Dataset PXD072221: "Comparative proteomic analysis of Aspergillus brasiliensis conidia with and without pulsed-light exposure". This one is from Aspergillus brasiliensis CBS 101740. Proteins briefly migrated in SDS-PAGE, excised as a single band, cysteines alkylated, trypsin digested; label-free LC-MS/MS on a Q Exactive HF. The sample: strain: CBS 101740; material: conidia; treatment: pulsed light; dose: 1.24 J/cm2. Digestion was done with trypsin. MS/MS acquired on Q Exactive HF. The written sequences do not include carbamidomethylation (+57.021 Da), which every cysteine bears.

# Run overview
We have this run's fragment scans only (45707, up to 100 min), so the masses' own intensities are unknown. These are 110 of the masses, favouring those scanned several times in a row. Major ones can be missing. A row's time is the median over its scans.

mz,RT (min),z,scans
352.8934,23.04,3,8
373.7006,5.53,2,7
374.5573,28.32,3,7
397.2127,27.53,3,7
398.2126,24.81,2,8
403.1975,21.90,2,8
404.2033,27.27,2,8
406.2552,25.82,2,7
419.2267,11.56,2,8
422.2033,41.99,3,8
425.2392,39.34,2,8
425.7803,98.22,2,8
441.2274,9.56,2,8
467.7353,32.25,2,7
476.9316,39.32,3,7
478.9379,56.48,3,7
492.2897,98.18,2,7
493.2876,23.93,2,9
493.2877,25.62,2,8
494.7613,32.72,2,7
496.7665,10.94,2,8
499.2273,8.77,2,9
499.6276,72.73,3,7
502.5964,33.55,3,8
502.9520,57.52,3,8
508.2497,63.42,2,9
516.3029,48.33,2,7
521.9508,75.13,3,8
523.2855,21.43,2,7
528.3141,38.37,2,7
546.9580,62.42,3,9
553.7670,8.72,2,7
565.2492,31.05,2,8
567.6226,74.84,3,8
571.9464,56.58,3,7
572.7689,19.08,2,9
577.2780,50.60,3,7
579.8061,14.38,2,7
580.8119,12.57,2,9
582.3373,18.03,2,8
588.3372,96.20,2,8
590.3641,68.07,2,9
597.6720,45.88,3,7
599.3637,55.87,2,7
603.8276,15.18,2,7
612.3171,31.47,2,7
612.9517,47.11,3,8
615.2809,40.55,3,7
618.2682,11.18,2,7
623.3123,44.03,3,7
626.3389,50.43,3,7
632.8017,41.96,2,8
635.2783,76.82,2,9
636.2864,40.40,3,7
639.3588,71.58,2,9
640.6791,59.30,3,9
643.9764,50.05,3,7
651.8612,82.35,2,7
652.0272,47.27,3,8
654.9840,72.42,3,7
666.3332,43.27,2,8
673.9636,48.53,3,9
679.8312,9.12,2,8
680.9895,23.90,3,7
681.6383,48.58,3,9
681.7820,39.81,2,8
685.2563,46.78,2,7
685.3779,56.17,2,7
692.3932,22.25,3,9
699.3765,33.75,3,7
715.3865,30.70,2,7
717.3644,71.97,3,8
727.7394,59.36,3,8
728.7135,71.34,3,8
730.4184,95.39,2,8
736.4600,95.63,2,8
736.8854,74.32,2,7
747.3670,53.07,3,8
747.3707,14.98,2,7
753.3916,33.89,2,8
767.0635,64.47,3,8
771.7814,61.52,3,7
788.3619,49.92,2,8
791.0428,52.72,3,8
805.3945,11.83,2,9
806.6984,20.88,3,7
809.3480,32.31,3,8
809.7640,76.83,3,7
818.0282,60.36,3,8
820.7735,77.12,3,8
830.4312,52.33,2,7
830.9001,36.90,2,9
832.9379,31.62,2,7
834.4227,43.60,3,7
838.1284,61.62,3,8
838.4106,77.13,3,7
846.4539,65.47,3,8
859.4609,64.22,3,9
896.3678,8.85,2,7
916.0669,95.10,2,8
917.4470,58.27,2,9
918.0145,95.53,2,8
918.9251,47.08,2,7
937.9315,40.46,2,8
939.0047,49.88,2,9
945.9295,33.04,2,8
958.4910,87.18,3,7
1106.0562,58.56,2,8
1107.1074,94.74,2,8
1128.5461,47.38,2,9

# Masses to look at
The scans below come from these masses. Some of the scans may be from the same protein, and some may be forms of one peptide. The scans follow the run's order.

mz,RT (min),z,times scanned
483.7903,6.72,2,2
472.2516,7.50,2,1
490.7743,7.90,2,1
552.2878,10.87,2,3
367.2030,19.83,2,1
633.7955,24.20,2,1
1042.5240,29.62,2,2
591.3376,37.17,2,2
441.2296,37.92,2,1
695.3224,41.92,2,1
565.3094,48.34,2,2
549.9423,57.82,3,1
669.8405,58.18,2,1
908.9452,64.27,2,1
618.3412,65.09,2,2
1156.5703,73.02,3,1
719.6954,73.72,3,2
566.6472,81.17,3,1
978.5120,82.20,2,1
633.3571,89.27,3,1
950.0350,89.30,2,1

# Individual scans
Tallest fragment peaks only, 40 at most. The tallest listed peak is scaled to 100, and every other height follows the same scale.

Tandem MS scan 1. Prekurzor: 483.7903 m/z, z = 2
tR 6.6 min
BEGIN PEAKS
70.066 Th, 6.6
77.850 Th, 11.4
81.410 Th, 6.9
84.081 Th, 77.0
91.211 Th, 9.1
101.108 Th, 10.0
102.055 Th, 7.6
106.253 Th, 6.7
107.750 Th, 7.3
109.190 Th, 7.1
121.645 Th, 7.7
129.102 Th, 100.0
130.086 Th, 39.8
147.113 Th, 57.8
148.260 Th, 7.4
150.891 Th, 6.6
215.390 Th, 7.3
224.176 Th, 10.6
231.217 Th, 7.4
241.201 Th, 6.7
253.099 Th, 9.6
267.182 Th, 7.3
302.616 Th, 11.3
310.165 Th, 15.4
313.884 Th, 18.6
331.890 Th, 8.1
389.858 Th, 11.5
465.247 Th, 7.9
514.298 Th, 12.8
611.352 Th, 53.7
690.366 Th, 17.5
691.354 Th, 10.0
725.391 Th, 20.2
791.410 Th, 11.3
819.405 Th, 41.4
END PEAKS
Fragment assignments: {"y1 +K": 147.113, "y5": 514.298, "y6 +P": 611.352, "y7 +N": 725.391, "y1-18": 129.102, "y1-17": 130.086, "b2-18": 224.176, "a1": 101.108, "PPQAA internal": 465.247, "P immonium": 70.066, "K-17 immonium": 84.081}
Ranked matches:
1) KLNPPQAAK (confidence 99%)
From: 40S ribosomal protein S26 (ASPBRDRAFT_31590, A0A1L9UGB4)

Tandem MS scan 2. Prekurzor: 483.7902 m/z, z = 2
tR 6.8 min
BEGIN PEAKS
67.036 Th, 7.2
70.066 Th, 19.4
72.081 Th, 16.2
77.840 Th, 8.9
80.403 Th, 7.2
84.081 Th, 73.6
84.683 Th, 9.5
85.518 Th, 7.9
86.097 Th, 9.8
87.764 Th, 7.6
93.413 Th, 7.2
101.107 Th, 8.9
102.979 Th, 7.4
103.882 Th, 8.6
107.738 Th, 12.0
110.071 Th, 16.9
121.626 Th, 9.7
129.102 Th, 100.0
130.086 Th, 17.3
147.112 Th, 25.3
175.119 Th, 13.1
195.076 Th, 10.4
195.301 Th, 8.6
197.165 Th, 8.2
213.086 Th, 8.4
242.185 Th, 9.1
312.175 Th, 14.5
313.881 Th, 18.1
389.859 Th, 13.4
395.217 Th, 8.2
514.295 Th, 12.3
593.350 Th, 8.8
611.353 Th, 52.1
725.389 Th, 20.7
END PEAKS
The same precursor as scan 1 and at about the same time. The peaks in common include that scan's y1, y5, y6 and y7.
Fragment assignments: {"y1 +K": 147.112, "y5": 514.295, "y6 +P": 611.353, "y7 +N": 725.389, "b2 +KL": 242.185, "y1-18": 129.102, "y1-17": 130.086, "a1": 101.107, "P immonium": 70.066, "K-17 immonium": 84.081, "L/I immonium": 86.097}
Ranked matches:
1) KLNPPQAAK (confidence 99%)
From: 40S ribosomal protein S26 (ASPBRDRAFT_31590, A0A1L9UGB4)

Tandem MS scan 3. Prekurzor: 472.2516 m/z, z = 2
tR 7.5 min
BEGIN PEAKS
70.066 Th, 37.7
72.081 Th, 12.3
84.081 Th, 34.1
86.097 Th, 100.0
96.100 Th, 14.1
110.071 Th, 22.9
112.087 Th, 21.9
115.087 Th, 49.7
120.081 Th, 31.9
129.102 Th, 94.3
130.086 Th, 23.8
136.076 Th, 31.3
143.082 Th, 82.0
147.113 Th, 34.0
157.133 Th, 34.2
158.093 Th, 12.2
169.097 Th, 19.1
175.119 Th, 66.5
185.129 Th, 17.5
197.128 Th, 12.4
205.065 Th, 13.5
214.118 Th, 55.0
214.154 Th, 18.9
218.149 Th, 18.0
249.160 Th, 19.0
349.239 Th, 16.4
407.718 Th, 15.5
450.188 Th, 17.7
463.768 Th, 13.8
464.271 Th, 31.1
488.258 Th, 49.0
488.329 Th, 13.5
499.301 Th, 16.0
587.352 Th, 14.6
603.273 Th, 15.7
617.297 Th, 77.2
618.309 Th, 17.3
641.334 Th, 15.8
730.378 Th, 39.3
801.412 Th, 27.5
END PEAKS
Fragment assignments: {"y1 +R": 175.119, "y4 +NAQ": 488.258, "y5 +E": 617.297, "y6 +L": 730.378, "y7 +A": 801.412, "b2 +AA": 143.082, "b3 +A": 214.118, "b7": 641.334, "y1-17": 158.093, "a2": 115.087, "AL-28 internal": 157.133, "AL internal": 185.129, "L/I immonium": 86.097, "R-17 immonium": 112.087}
Ranked matches:
1) AAALENAQR (confidence 99%)
From: D-xylulose reductase (ASPBRDRAFT_137884, A0A1L9U4M9)

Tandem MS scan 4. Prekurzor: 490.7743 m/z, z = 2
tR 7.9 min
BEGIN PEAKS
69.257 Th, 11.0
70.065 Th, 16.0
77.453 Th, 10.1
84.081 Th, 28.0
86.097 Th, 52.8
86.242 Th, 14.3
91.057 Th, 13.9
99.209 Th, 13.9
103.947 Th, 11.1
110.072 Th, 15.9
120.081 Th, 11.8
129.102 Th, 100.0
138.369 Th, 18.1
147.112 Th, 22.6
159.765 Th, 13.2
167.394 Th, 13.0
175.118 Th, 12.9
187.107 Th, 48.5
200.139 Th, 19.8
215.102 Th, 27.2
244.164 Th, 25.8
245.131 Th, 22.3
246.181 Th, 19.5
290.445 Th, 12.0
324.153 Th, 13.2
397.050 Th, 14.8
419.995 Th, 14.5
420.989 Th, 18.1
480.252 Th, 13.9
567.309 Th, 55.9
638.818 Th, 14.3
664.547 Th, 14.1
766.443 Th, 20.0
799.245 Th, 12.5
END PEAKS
Fragment assignments: {"y1 +K": 147.112, "y2 +P": 244.164, "y5 +PPE": 567.309, "y7 +AK": 766.443, "b2 +DV": 215.102, "y1-18": 129.102, "a2": 187.107, "PPE internal": 324.153, "P immonium": 70.065, "K-17 immonium": 84.081}
Ranked matches:
1) DVAKPPEPK (confidence 70%)
2) none of these (confidence 30%)
From: Formamidase (ASPBRDRAFT_42370, A0A1L9ULW0), if the peptide is right

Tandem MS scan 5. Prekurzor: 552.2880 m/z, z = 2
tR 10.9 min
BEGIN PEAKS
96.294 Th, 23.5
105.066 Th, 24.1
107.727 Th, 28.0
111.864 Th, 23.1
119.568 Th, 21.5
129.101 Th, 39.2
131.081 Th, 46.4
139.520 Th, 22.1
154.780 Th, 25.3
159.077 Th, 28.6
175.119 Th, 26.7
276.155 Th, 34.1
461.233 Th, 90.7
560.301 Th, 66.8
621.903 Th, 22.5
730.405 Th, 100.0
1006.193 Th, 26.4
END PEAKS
Fragment assignments: {"y2 +EK": 276.155, "y4 +GQ": 461.233, "y5 +V": 560.301, "y7 +GL": 730.405, "b2 +AS": 159.077, "y1-18": 129.101, "a2": 131.081}
Ranked matches:
1) ASSQGLVGQEK (confidence 99%)
From: RuvB-like helicase (ASPBRDRAFT_193598, A0A1L9UTQ0)

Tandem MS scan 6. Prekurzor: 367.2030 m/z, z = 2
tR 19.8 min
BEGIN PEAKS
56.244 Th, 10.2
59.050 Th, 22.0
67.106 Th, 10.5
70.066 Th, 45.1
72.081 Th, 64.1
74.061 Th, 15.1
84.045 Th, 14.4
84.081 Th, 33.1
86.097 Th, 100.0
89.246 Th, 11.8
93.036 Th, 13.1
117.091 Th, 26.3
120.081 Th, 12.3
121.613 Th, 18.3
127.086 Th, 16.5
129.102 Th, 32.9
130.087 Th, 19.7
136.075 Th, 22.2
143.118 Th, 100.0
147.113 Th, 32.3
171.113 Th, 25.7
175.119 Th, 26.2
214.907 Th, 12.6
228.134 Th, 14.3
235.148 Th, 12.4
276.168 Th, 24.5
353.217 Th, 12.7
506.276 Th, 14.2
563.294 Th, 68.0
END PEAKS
Fragment assignments: none made
Ranked matches: unidentified

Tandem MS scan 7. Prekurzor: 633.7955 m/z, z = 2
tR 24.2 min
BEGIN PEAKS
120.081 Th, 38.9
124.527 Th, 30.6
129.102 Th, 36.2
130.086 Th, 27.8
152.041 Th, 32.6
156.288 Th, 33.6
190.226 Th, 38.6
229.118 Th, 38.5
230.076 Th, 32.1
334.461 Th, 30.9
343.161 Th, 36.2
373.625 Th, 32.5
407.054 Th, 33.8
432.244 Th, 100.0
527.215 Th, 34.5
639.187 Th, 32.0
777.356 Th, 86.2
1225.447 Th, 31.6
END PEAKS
Fragment assignments: {"y4": 432.244, "y7 +SEE": 777.356, "b2 +ID": 229.118, "b3 +N": 343.161, "y1-18": 129.102, "y1-17": 130.086, "DN internal": 230.076, "F immonium": 120.081}
Ranked matches:
1) IDNFSEEPSTK (confidence 90%)
From: Nucleolar protein 56 (ASPBRDRAFT_43411, A0A1L9UJZ4)

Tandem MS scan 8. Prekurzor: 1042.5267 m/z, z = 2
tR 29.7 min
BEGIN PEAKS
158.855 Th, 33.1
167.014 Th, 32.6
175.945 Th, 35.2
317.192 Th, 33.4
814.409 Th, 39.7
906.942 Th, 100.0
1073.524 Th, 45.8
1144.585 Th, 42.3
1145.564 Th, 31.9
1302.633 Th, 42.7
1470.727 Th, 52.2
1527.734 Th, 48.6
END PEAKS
Fragment assignments: {"y3 +AAR": 317.192, "y8": 814.409, "y11 +STA": 1073.524, "y12 +A": 1144.585, "y14 +GT": 1302.633, "y16 +PA": 1470.727, "y17 +G": 1527.734, "y20^2+ +PTS": 906.942}
Ranked matches:
1) ASLPTSGPAGTASTASGPQQAAR (confidence 90%)
From: Uncharacterized protein (ASPBRDRAFT_31896, A0A1L9UED0)

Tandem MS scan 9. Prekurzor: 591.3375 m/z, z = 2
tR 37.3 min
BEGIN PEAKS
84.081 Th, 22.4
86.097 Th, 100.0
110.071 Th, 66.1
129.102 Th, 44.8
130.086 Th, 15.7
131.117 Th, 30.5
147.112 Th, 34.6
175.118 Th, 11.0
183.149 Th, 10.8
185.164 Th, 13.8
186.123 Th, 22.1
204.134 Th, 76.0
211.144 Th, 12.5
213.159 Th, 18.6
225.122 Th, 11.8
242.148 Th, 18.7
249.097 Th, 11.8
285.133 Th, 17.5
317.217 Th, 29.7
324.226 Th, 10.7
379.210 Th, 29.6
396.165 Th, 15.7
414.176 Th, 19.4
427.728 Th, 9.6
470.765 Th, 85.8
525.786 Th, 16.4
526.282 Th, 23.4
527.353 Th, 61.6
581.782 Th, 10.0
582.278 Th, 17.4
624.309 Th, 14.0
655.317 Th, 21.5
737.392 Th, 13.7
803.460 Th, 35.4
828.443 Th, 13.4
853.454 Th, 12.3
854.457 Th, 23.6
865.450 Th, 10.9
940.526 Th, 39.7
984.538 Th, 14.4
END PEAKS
Fragment assignments: {"y1 +K": 147.112, "y2 +G": 204.134, "y3 +I": 317.217, "b7": 865.450, "y1-18": 129.102, "y1-17": 130.086, "y2-18": 186.123, "K-17 immonium": 84.081, "L/I immonium": 86.097}
Ranked matches:
1) KSYAKTWIGK (confidence 50%)
2) none of these (confidence 50%)
From: Glycerophosphocholine acyltransferase 1 (ASPBRDRAFT_37989, A0A1L9UVH9), if the peptide is right

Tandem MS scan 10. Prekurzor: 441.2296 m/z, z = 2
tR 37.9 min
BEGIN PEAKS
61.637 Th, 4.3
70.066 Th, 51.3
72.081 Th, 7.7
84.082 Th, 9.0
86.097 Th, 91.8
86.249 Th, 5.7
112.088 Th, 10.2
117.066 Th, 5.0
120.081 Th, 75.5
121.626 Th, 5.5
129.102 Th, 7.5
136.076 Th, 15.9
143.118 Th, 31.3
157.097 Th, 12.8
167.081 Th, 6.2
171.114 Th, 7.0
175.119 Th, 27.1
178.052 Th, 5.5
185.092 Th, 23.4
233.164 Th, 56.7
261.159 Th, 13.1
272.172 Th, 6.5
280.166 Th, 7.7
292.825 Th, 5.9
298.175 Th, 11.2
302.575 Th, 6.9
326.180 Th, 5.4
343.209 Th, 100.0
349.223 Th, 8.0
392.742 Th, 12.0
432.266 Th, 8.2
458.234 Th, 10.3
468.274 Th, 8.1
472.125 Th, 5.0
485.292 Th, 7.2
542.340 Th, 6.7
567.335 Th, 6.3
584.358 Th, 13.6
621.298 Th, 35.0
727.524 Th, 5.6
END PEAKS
Fragment assignments: {"y1 +R": 175.119, "y3 +PA": 343.209, "y4 +D": 458.234, "y5 +Y": 621.298, "b2 +LF": 261.159, "y3-17": 326.180, "a2": 233.164, "P immonium": 70.066, "L/I immonium": 86.097, "R-17 immonium": 112.088, "F immonium": 120.081, "Y immonium": 136.076}
Ranked matches:
1) LFYDPAR (confidence 90%)
From: RuvB-like helicase (ASPBRDRAFT_193598, A0A1L9UTQ0)

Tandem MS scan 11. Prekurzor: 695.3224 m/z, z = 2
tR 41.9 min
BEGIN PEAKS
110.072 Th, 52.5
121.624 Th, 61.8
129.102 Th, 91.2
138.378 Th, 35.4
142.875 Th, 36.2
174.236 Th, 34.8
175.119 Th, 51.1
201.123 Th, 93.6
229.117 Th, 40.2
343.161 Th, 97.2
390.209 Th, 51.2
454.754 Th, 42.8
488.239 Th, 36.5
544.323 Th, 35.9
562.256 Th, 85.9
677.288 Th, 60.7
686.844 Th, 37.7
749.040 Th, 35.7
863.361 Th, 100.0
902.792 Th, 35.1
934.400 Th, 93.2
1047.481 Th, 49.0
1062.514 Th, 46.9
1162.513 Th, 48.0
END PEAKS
Fragment assignments: {"y1 +R": 175.119, "y3 +SQ": 390.209, "y5 +GD": 562.256, "y6 +D": 677.288, "y7 +W": 863.361, "y8 +A": 934.400, "y9 +L": 1047.481, "y10 +D": 1162.513, "b3 +IND": 343.161, "DL-28 internal": 201.123, "DL internal": 229.117}
Ranked matches:
1) INDLAWDGDSQR (confidence 99%)
From: Integral membrane bound transporter domain-containing protein (ASPBRDRAFT_117004, A0A1L9UUZ8)

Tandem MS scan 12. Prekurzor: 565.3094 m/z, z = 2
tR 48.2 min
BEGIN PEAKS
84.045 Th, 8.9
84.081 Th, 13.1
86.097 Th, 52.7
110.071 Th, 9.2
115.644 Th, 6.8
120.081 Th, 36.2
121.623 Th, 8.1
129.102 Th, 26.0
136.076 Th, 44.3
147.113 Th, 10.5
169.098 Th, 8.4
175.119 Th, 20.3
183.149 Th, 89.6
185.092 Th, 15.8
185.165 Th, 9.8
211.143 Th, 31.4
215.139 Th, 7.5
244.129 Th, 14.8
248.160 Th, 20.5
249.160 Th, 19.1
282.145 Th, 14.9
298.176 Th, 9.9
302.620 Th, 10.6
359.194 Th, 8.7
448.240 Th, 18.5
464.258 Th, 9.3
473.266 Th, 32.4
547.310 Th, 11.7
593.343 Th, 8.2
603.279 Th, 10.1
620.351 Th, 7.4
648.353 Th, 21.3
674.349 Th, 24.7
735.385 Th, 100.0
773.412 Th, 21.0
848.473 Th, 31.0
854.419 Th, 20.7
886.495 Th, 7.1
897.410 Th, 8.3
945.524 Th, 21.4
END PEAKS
Fragment assignments: {"y1 +K": 147.113, "y2 +T": 248.160, "y4 +AE": 448.240, "y5 +V": 547.310, "y6 +T": 648.353, "y7 +S": 735.385, "y8 +I": 848.473, "y9 +P": 945.524, "y9^2+": 473.266, "b2 +(ac)-AA": 185.092, "b3 +P": 282.145, "y1-18": 129.102, "y3-18": 359.194, "AP internal": 169.098, "PI-28 internal": 183.149, "PI internal": 211.143, "PIS internal": 298.176, "E-18 immonium": 84.045, "K-17 immonium": 84.081, "L/I immonium": 86.097}
Ranked matches:
1) (ac)-AAPISTVAETK (confidence 99%)
From: RuvB-like helicase (ASPBRDRAFT_193598, A0A1L9UTQ0)
Probably mixed in: SGVIVGDDVLR (2+), giving y1 175.119, b3 244.129, y6 674.349, y7 773.412, y8 886.495

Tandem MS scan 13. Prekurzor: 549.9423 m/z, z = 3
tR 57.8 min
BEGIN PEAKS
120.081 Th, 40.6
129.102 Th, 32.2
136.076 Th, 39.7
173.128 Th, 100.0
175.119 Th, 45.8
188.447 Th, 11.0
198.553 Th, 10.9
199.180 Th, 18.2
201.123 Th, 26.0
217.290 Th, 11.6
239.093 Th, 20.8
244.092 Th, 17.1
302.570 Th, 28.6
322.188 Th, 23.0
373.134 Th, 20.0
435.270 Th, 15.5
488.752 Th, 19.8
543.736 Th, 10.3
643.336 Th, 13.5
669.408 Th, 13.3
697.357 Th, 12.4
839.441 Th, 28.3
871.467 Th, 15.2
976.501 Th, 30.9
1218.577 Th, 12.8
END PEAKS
Fragment assignments: {"y1 +R": 175.119, "y2 +F": 322.188, "y7": 839.441, "y8 +H": 976.501, "y8^2+": 488.752, "b2 +TV": 201.123, "a2": 173.128, "DQ internal": 244.092, "DQE internal": 373.134, "F immonium": 120.081}
Ranked matches:
1) TVDQEVHAAFVEFR (confidence 90%)
From: Uncharacterized protein (ASPBRDRAFT_31896, A0A1L9UED0)

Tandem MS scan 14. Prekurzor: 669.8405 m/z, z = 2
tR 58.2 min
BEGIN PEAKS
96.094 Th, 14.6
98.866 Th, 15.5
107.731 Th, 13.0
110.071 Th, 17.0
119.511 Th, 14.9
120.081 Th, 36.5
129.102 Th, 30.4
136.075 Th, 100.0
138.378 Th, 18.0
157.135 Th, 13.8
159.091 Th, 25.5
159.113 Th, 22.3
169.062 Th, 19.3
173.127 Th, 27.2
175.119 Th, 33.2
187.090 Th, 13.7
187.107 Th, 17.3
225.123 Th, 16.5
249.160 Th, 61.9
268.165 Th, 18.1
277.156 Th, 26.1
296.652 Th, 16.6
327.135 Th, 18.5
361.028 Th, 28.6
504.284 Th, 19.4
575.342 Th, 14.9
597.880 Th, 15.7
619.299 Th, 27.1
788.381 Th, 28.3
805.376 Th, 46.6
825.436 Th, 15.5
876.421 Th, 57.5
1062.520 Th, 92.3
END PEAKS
Fragment assignments: {"y1 +R": 175.119, "y4 +DTI": 504.284, "y5 +D": 619.299, "y6 +W": 805.376, "y7 +A": 876.421, "y9 +SV": 1062.520, "b2 +IY": 277.156, "a2": 249.160, "SV-28 internal": 159.113, "SV internal": 187.107, "Y immonium": 136.075, "W immonium": 159.091}
Ranked matches:
1) IYSVAWDDTIR (confidence 99%)
From: Integral membrane bound transporter domain-containing protein (ASPBRDRAFT_117004, A0A1L9UUZ8)

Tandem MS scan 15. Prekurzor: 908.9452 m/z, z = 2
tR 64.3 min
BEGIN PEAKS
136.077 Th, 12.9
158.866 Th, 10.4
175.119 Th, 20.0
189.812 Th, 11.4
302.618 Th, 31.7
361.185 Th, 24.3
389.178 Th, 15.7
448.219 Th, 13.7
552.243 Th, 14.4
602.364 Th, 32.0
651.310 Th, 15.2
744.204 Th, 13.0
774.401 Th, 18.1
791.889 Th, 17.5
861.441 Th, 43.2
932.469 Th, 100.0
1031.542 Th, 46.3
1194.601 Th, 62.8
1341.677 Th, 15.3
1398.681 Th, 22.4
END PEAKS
Fragment assignments: {"y1 +R": 175.119, "y6": 602.364, "y8 +GD": 774.401, "y9 +S": 861.441, "y10 +A": 932.469, "y11 +V": 1031.542, "y12 +Y": 1194.601, "y13 +F": 1341.677, "y14 +G": 1398.681, "y16^2+ +PS": 791.889, "PSGF internal": 389.178, "PSGFY internal": 552.243, "PSGFYV internal": 651.310, "Y immonium": 136.077}
Ranked matches:
1) FSPSGFYVASGDASGIVR (confidence 99%)
From: Integral membrane bound transporter domain-containing protein (ASPBRDRAFT_117004, A0A1L9UUZ8)

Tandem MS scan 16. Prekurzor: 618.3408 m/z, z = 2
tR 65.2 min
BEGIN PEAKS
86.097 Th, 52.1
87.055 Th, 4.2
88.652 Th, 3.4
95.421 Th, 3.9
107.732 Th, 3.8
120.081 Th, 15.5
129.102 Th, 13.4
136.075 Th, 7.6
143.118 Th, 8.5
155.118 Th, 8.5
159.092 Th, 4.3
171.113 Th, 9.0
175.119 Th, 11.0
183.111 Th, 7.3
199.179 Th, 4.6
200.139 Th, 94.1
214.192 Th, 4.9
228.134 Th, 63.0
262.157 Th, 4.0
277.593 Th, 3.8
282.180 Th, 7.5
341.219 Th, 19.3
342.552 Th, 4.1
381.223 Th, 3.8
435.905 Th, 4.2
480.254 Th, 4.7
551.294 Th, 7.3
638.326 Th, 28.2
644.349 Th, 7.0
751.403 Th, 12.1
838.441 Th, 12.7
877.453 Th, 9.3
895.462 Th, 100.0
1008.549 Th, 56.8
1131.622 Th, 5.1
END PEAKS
Fragment assignments: {"y1 +R": 175.119, "y4 +SAF": 480.254, "y5 +A": 551.294, "y6 +S": 638.326, "y7 +L": 751.403, "y8 +S": 838.441, "y9 +G": 895.462, "y10 +I": 1008.549, "b2 +NL": 228.134, "b3 +I": 341.219, "y9-18": 877.453, "a1": 87.055, "a2": 200.139, "IG-28 internal": 143.118, "IG internal": 171.113, "L/I immonium": 86.097, "F immonium": 120.081}
Ranked matches:
1) NLIGSLSASAFR (confidence 99%)
From: Velvet complex subunit B (ASPBRDRAFT_119931, A0A1L9UTC7)

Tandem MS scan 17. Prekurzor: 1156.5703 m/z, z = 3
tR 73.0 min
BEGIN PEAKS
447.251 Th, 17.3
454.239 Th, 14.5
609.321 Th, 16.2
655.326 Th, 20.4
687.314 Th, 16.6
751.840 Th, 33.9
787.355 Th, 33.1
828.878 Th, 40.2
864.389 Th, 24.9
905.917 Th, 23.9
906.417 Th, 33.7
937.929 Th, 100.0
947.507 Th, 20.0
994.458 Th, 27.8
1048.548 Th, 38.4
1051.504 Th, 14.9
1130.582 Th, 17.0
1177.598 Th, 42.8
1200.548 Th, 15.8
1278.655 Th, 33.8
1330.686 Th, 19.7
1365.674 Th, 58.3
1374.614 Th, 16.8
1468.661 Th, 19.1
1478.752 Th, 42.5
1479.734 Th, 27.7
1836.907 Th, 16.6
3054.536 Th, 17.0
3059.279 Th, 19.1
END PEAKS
Fragment assignments: {"b10": 1365.674, "b11 +I": 1478.752, "b16^2+": 994.458}
Ranked matches:
1) LWTEFRQQYLISSGM(ox)MIAEYSRVDIEQR as its M+2 isotope (confidence 25%)
2) LWTEFRQQYLISSGMM(ox)IAEYSRVDIEQR as its M+2 isotope (confidence 20%)
3) none of these (confidence 55%)
From: DUF3669 domain-containing protein (ASPBRDRAFT_52199, A0A1L9UY86), if the peptide is right

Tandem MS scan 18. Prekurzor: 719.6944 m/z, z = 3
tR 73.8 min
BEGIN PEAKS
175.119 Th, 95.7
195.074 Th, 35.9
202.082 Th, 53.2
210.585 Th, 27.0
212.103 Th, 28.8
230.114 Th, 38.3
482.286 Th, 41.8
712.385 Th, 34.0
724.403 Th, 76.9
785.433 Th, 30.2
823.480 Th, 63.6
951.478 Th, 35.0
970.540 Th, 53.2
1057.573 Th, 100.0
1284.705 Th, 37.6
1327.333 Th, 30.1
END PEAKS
Fragment assignments: {"y1 +R": 175.119, "y4 +GIH": 482.286, "y6 +LE": 724.403, "y7 +V": 823.480, "y8 +F": 970.540, "y9 +S": 1057.573, "y11 +NL": 1284.705, "NS internal": 202.082, "TQ-18 internal": 212.103, "TQ internal": 230.114}
Ranked matches:
1) (ac)-STQNSNAQNLSFVLEGIHR (confidence 90%)
From: D-xylulose reductase (ASPBRDRAFT_137884, A0A1L9U4M9)

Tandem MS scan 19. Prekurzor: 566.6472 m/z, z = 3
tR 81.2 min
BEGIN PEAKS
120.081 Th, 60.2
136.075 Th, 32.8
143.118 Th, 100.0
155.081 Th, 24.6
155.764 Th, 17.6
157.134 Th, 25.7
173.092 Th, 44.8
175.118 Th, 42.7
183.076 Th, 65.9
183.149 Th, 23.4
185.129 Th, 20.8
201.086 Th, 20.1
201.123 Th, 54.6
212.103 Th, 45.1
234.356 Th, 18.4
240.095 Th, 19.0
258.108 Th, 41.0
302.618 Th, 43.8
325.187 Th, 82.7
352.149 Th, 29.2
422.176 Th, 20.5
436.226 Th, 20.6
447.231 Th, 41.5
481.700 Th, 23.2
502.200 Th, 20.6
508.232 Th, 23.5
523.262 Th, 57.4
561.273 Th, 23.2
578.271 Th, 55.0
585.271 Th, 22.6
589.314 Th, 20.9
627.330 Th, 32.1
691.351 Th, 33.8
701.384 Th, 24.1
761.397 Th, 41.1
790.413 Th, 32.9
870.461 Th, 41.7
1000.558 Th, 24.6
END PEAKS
Fragment assignments: {"y1 +R": 175.118, "y4 +ASN": 447.231, "y5 +M": 578.271, "y6 +I": 691.351, "y7 +V": 790.413, "y9 +PI": 1000.558, "b2 +AL": 185.129, "b6": 627.330, "a2": 157.134}
Ranked matches:
1) ALEAELAPIVIMASNR (confidence 99%)
From: RuvB-like helicase (ASPBRDRAFT_193598, A0A1L9UTQ0)

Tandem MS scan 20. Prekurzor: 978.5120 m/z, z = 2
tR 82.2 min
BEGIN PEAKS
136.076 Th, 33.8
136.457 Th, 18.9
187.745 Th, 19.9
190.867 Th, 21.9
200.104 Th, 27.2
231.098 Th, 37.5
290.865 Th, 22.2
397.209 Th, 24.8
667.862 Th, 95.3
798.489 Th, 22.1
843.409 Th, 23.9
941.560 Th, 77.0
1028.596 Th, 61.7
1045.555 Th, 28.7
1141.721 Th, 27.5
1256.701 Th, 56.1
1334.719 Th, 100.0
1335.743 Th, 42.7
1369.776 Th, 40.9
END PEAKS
Fragment assignments: {"y9": 941.560, "y10 +S": 1028.596, "y12 +DL": 1256.701, "y13 +I": 1369.776, "b2 +AQ": 200.104}
Ranked matches:
1) AQEEEIDLSPDALALLTK (confidence 90%)
From: RuvB-like helicase (ASPBRDRAFT_193598, A0A1L9UTQ0)

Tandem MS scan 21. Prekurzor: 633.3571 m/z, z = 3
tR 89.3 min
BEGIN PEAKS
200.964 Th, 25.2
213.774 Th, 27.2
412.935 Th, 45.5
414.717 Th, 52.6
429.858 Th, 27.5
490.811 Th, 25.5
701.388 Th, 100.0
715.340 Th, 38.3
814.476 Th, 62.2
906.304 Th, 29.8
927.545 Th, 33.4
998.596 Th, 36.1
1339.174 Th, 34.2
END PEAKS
Fragment assignments: {"y7": 701.388, "y8 +I": 814.476, "y9 +L": 927.545, "y10 +A": 998.596, "b7": 715.340}
Ranked matches:
1) M(ox)SVVAPNLAALIGEIVGAR as its M+1 isotope (confidence 85%)
2) none of these (confidence 15%)
From: Nucleolar protein 56 (ASPBRDRAFT_43411, A0A1L9UJZ4)

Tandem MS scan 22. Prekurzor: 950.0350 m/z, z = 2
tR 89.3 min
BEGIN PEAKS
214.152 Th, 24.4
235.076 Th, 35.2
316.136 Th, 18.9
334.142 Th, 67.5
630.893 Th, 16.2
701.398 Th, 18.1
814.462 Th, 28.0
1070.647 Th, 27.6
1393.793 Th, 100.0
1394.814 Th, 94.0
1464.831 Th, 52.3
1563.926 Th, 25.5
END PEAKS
Fragment assignments: {"y7": 701.398, "y14": 1393.793, "y15 +A": 1464.831, "y16 +V": 1563.926, "b2 +M(ox)S": 235.076, "b3 +V": 334.142, "b3-18": 316.136}
Ranked matches:
1) M(ox)SVVAPNLAALIGEIVGAR as its M+2 isotope (confidence 90%)
From: Nucleolar protein 56 (ASPBRDRAFT_43411, A0A1L9UJZ4)

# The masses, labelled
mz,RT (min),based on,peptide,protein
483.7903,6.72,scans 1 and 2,KLNPPQAAK,40S ribosomal protein S26 (A0A1L9UGB4)
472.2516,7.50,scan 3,AAALENAQR,D-xylulose reductase (A0A1L9U4M9)
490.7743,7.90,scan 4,DVAKPPEPK (uncertain),"Formamidase (A0A1L9ULW0), if the peptide is right"
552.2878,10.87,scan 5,ASSQGLVGQEK,RuvB-like helicase (A0A1L9UTQ0)
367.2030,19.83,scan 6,unknown,-
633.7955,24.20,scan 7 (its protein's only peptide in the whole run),IDNFSEEPSTK,Nucleolar protein 56 (A0A1L9UJZ4) (rests on one peptide)
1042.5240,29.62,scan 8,ASLPTSGPAGTASTASGPQQAAR,Uncharacterized protein (A0A1L9UED0)
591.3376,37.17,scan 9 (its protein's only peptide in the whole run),KSYAKTWIGK (uncertain),"Glycerophosphocholine acyltransferase 1 (A0A1L9UVH9), if the peptide is right (rests on one peptide)"
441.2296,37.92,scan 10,LFYDPAR,RuvB-like helicase (A0A1L9UTQ0)
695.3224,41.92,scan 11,INDLAWDGDSQR,Integral membrane bound transporter domain-containing protein (A0A1L9UUZ8)
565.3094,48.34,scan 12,(ac)-AAPISTVAETK,RuvB-like helicase (A0A1L9UTQ0)
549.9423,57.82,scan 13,TVDQEVHAAFVEFR,Uncharacterized protein (A0A1L9UED0)
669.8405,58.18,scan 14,IYSVAWDDTIR,Integral membrane bound transporter domain-containing protein (A0A1L9UUZ8)
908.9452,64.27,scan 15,FSPSGFYVASGDASGIVR,Integral membrane bound transporter domain-containing protein (A0A1L9UUZ8)
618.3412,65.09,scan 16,NLIGSLSASAFR,Velvet complex subunit B (A0A1L9UTC7)
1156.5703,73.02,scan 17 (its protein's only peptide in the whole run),LWTEFRQQYLISSGM(ox)MIAEYSRVDIEQR as its M+2 isotope (only a guess),"DUF3669 domain-containing protein (A0A1L9UY86), if the peptide is right (rests on one peptide)"
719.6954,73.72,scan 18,(ac)-STQNSNAQNLSFVLEGIHR,D-xylulose reductase (A0A1L9U4M9)
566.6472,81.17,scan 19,ALEAELAPIVIMASNR,RuvB-like helicase (A0A1L9UTQ0)
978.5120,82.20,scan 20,AQEEEIDLSPDALALLTK,RuvB-like helicase (A0A1L9UTQ0)
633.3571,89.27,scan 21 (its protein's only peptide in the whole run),M(ox)SVVAPNLAALIGEIVGAR as its M+1 isotope,Nucleolar protein 56 (A0A1L9UJZ4) (rests on one peptide)
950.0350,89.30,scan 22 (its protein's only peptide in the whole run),M(ox)SVVAPNLAALIGEIVGAR as its M+2 isotope,Nucleolar protein 56 (A0A1L9UJZ4) (rests on one peptide)

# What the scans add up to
- Scans 3 and 18: 2 peptides of D-xylulose reductase (ASPBRDRAFT_137884, A0A1L9U4M9). These scans cover residues 2-20 and 229-237 of its 358 residues.
- Scans 5, 10, 12, 19 and 20: 5 peptides of RuvB-like helicase (ASPBRDRAFT_193598, A0A1L9UTQ0). These scans cover residues 2-12, 40-50, 313-328, 373-390 and 430-436 of its 469 residues.
- Scans 7, 21 and 22: 2 peptides of Nucleolar protein 56 (ASPBRDRAFT_43411, A0A1L9UJZ4). These scans cover residues 296-314 and 389-399 of its 519 residues.
- Scans 8 and 13: 2 peptides of Uncharacterized protein (ASPBRDRAFT_31896, A0A1L9UED0). These scans cover residues 4-17 and 130-152 of its 424 residues.
- Scans 11, 14 and 15: 3 peptides of Integral membrane bound transporter domain-containing protein (ASPBRDRAFT_117004, A0A1L9UUZ8). These scans cover residues 41-58, 79-90 and 363-373 of its 2004 residues.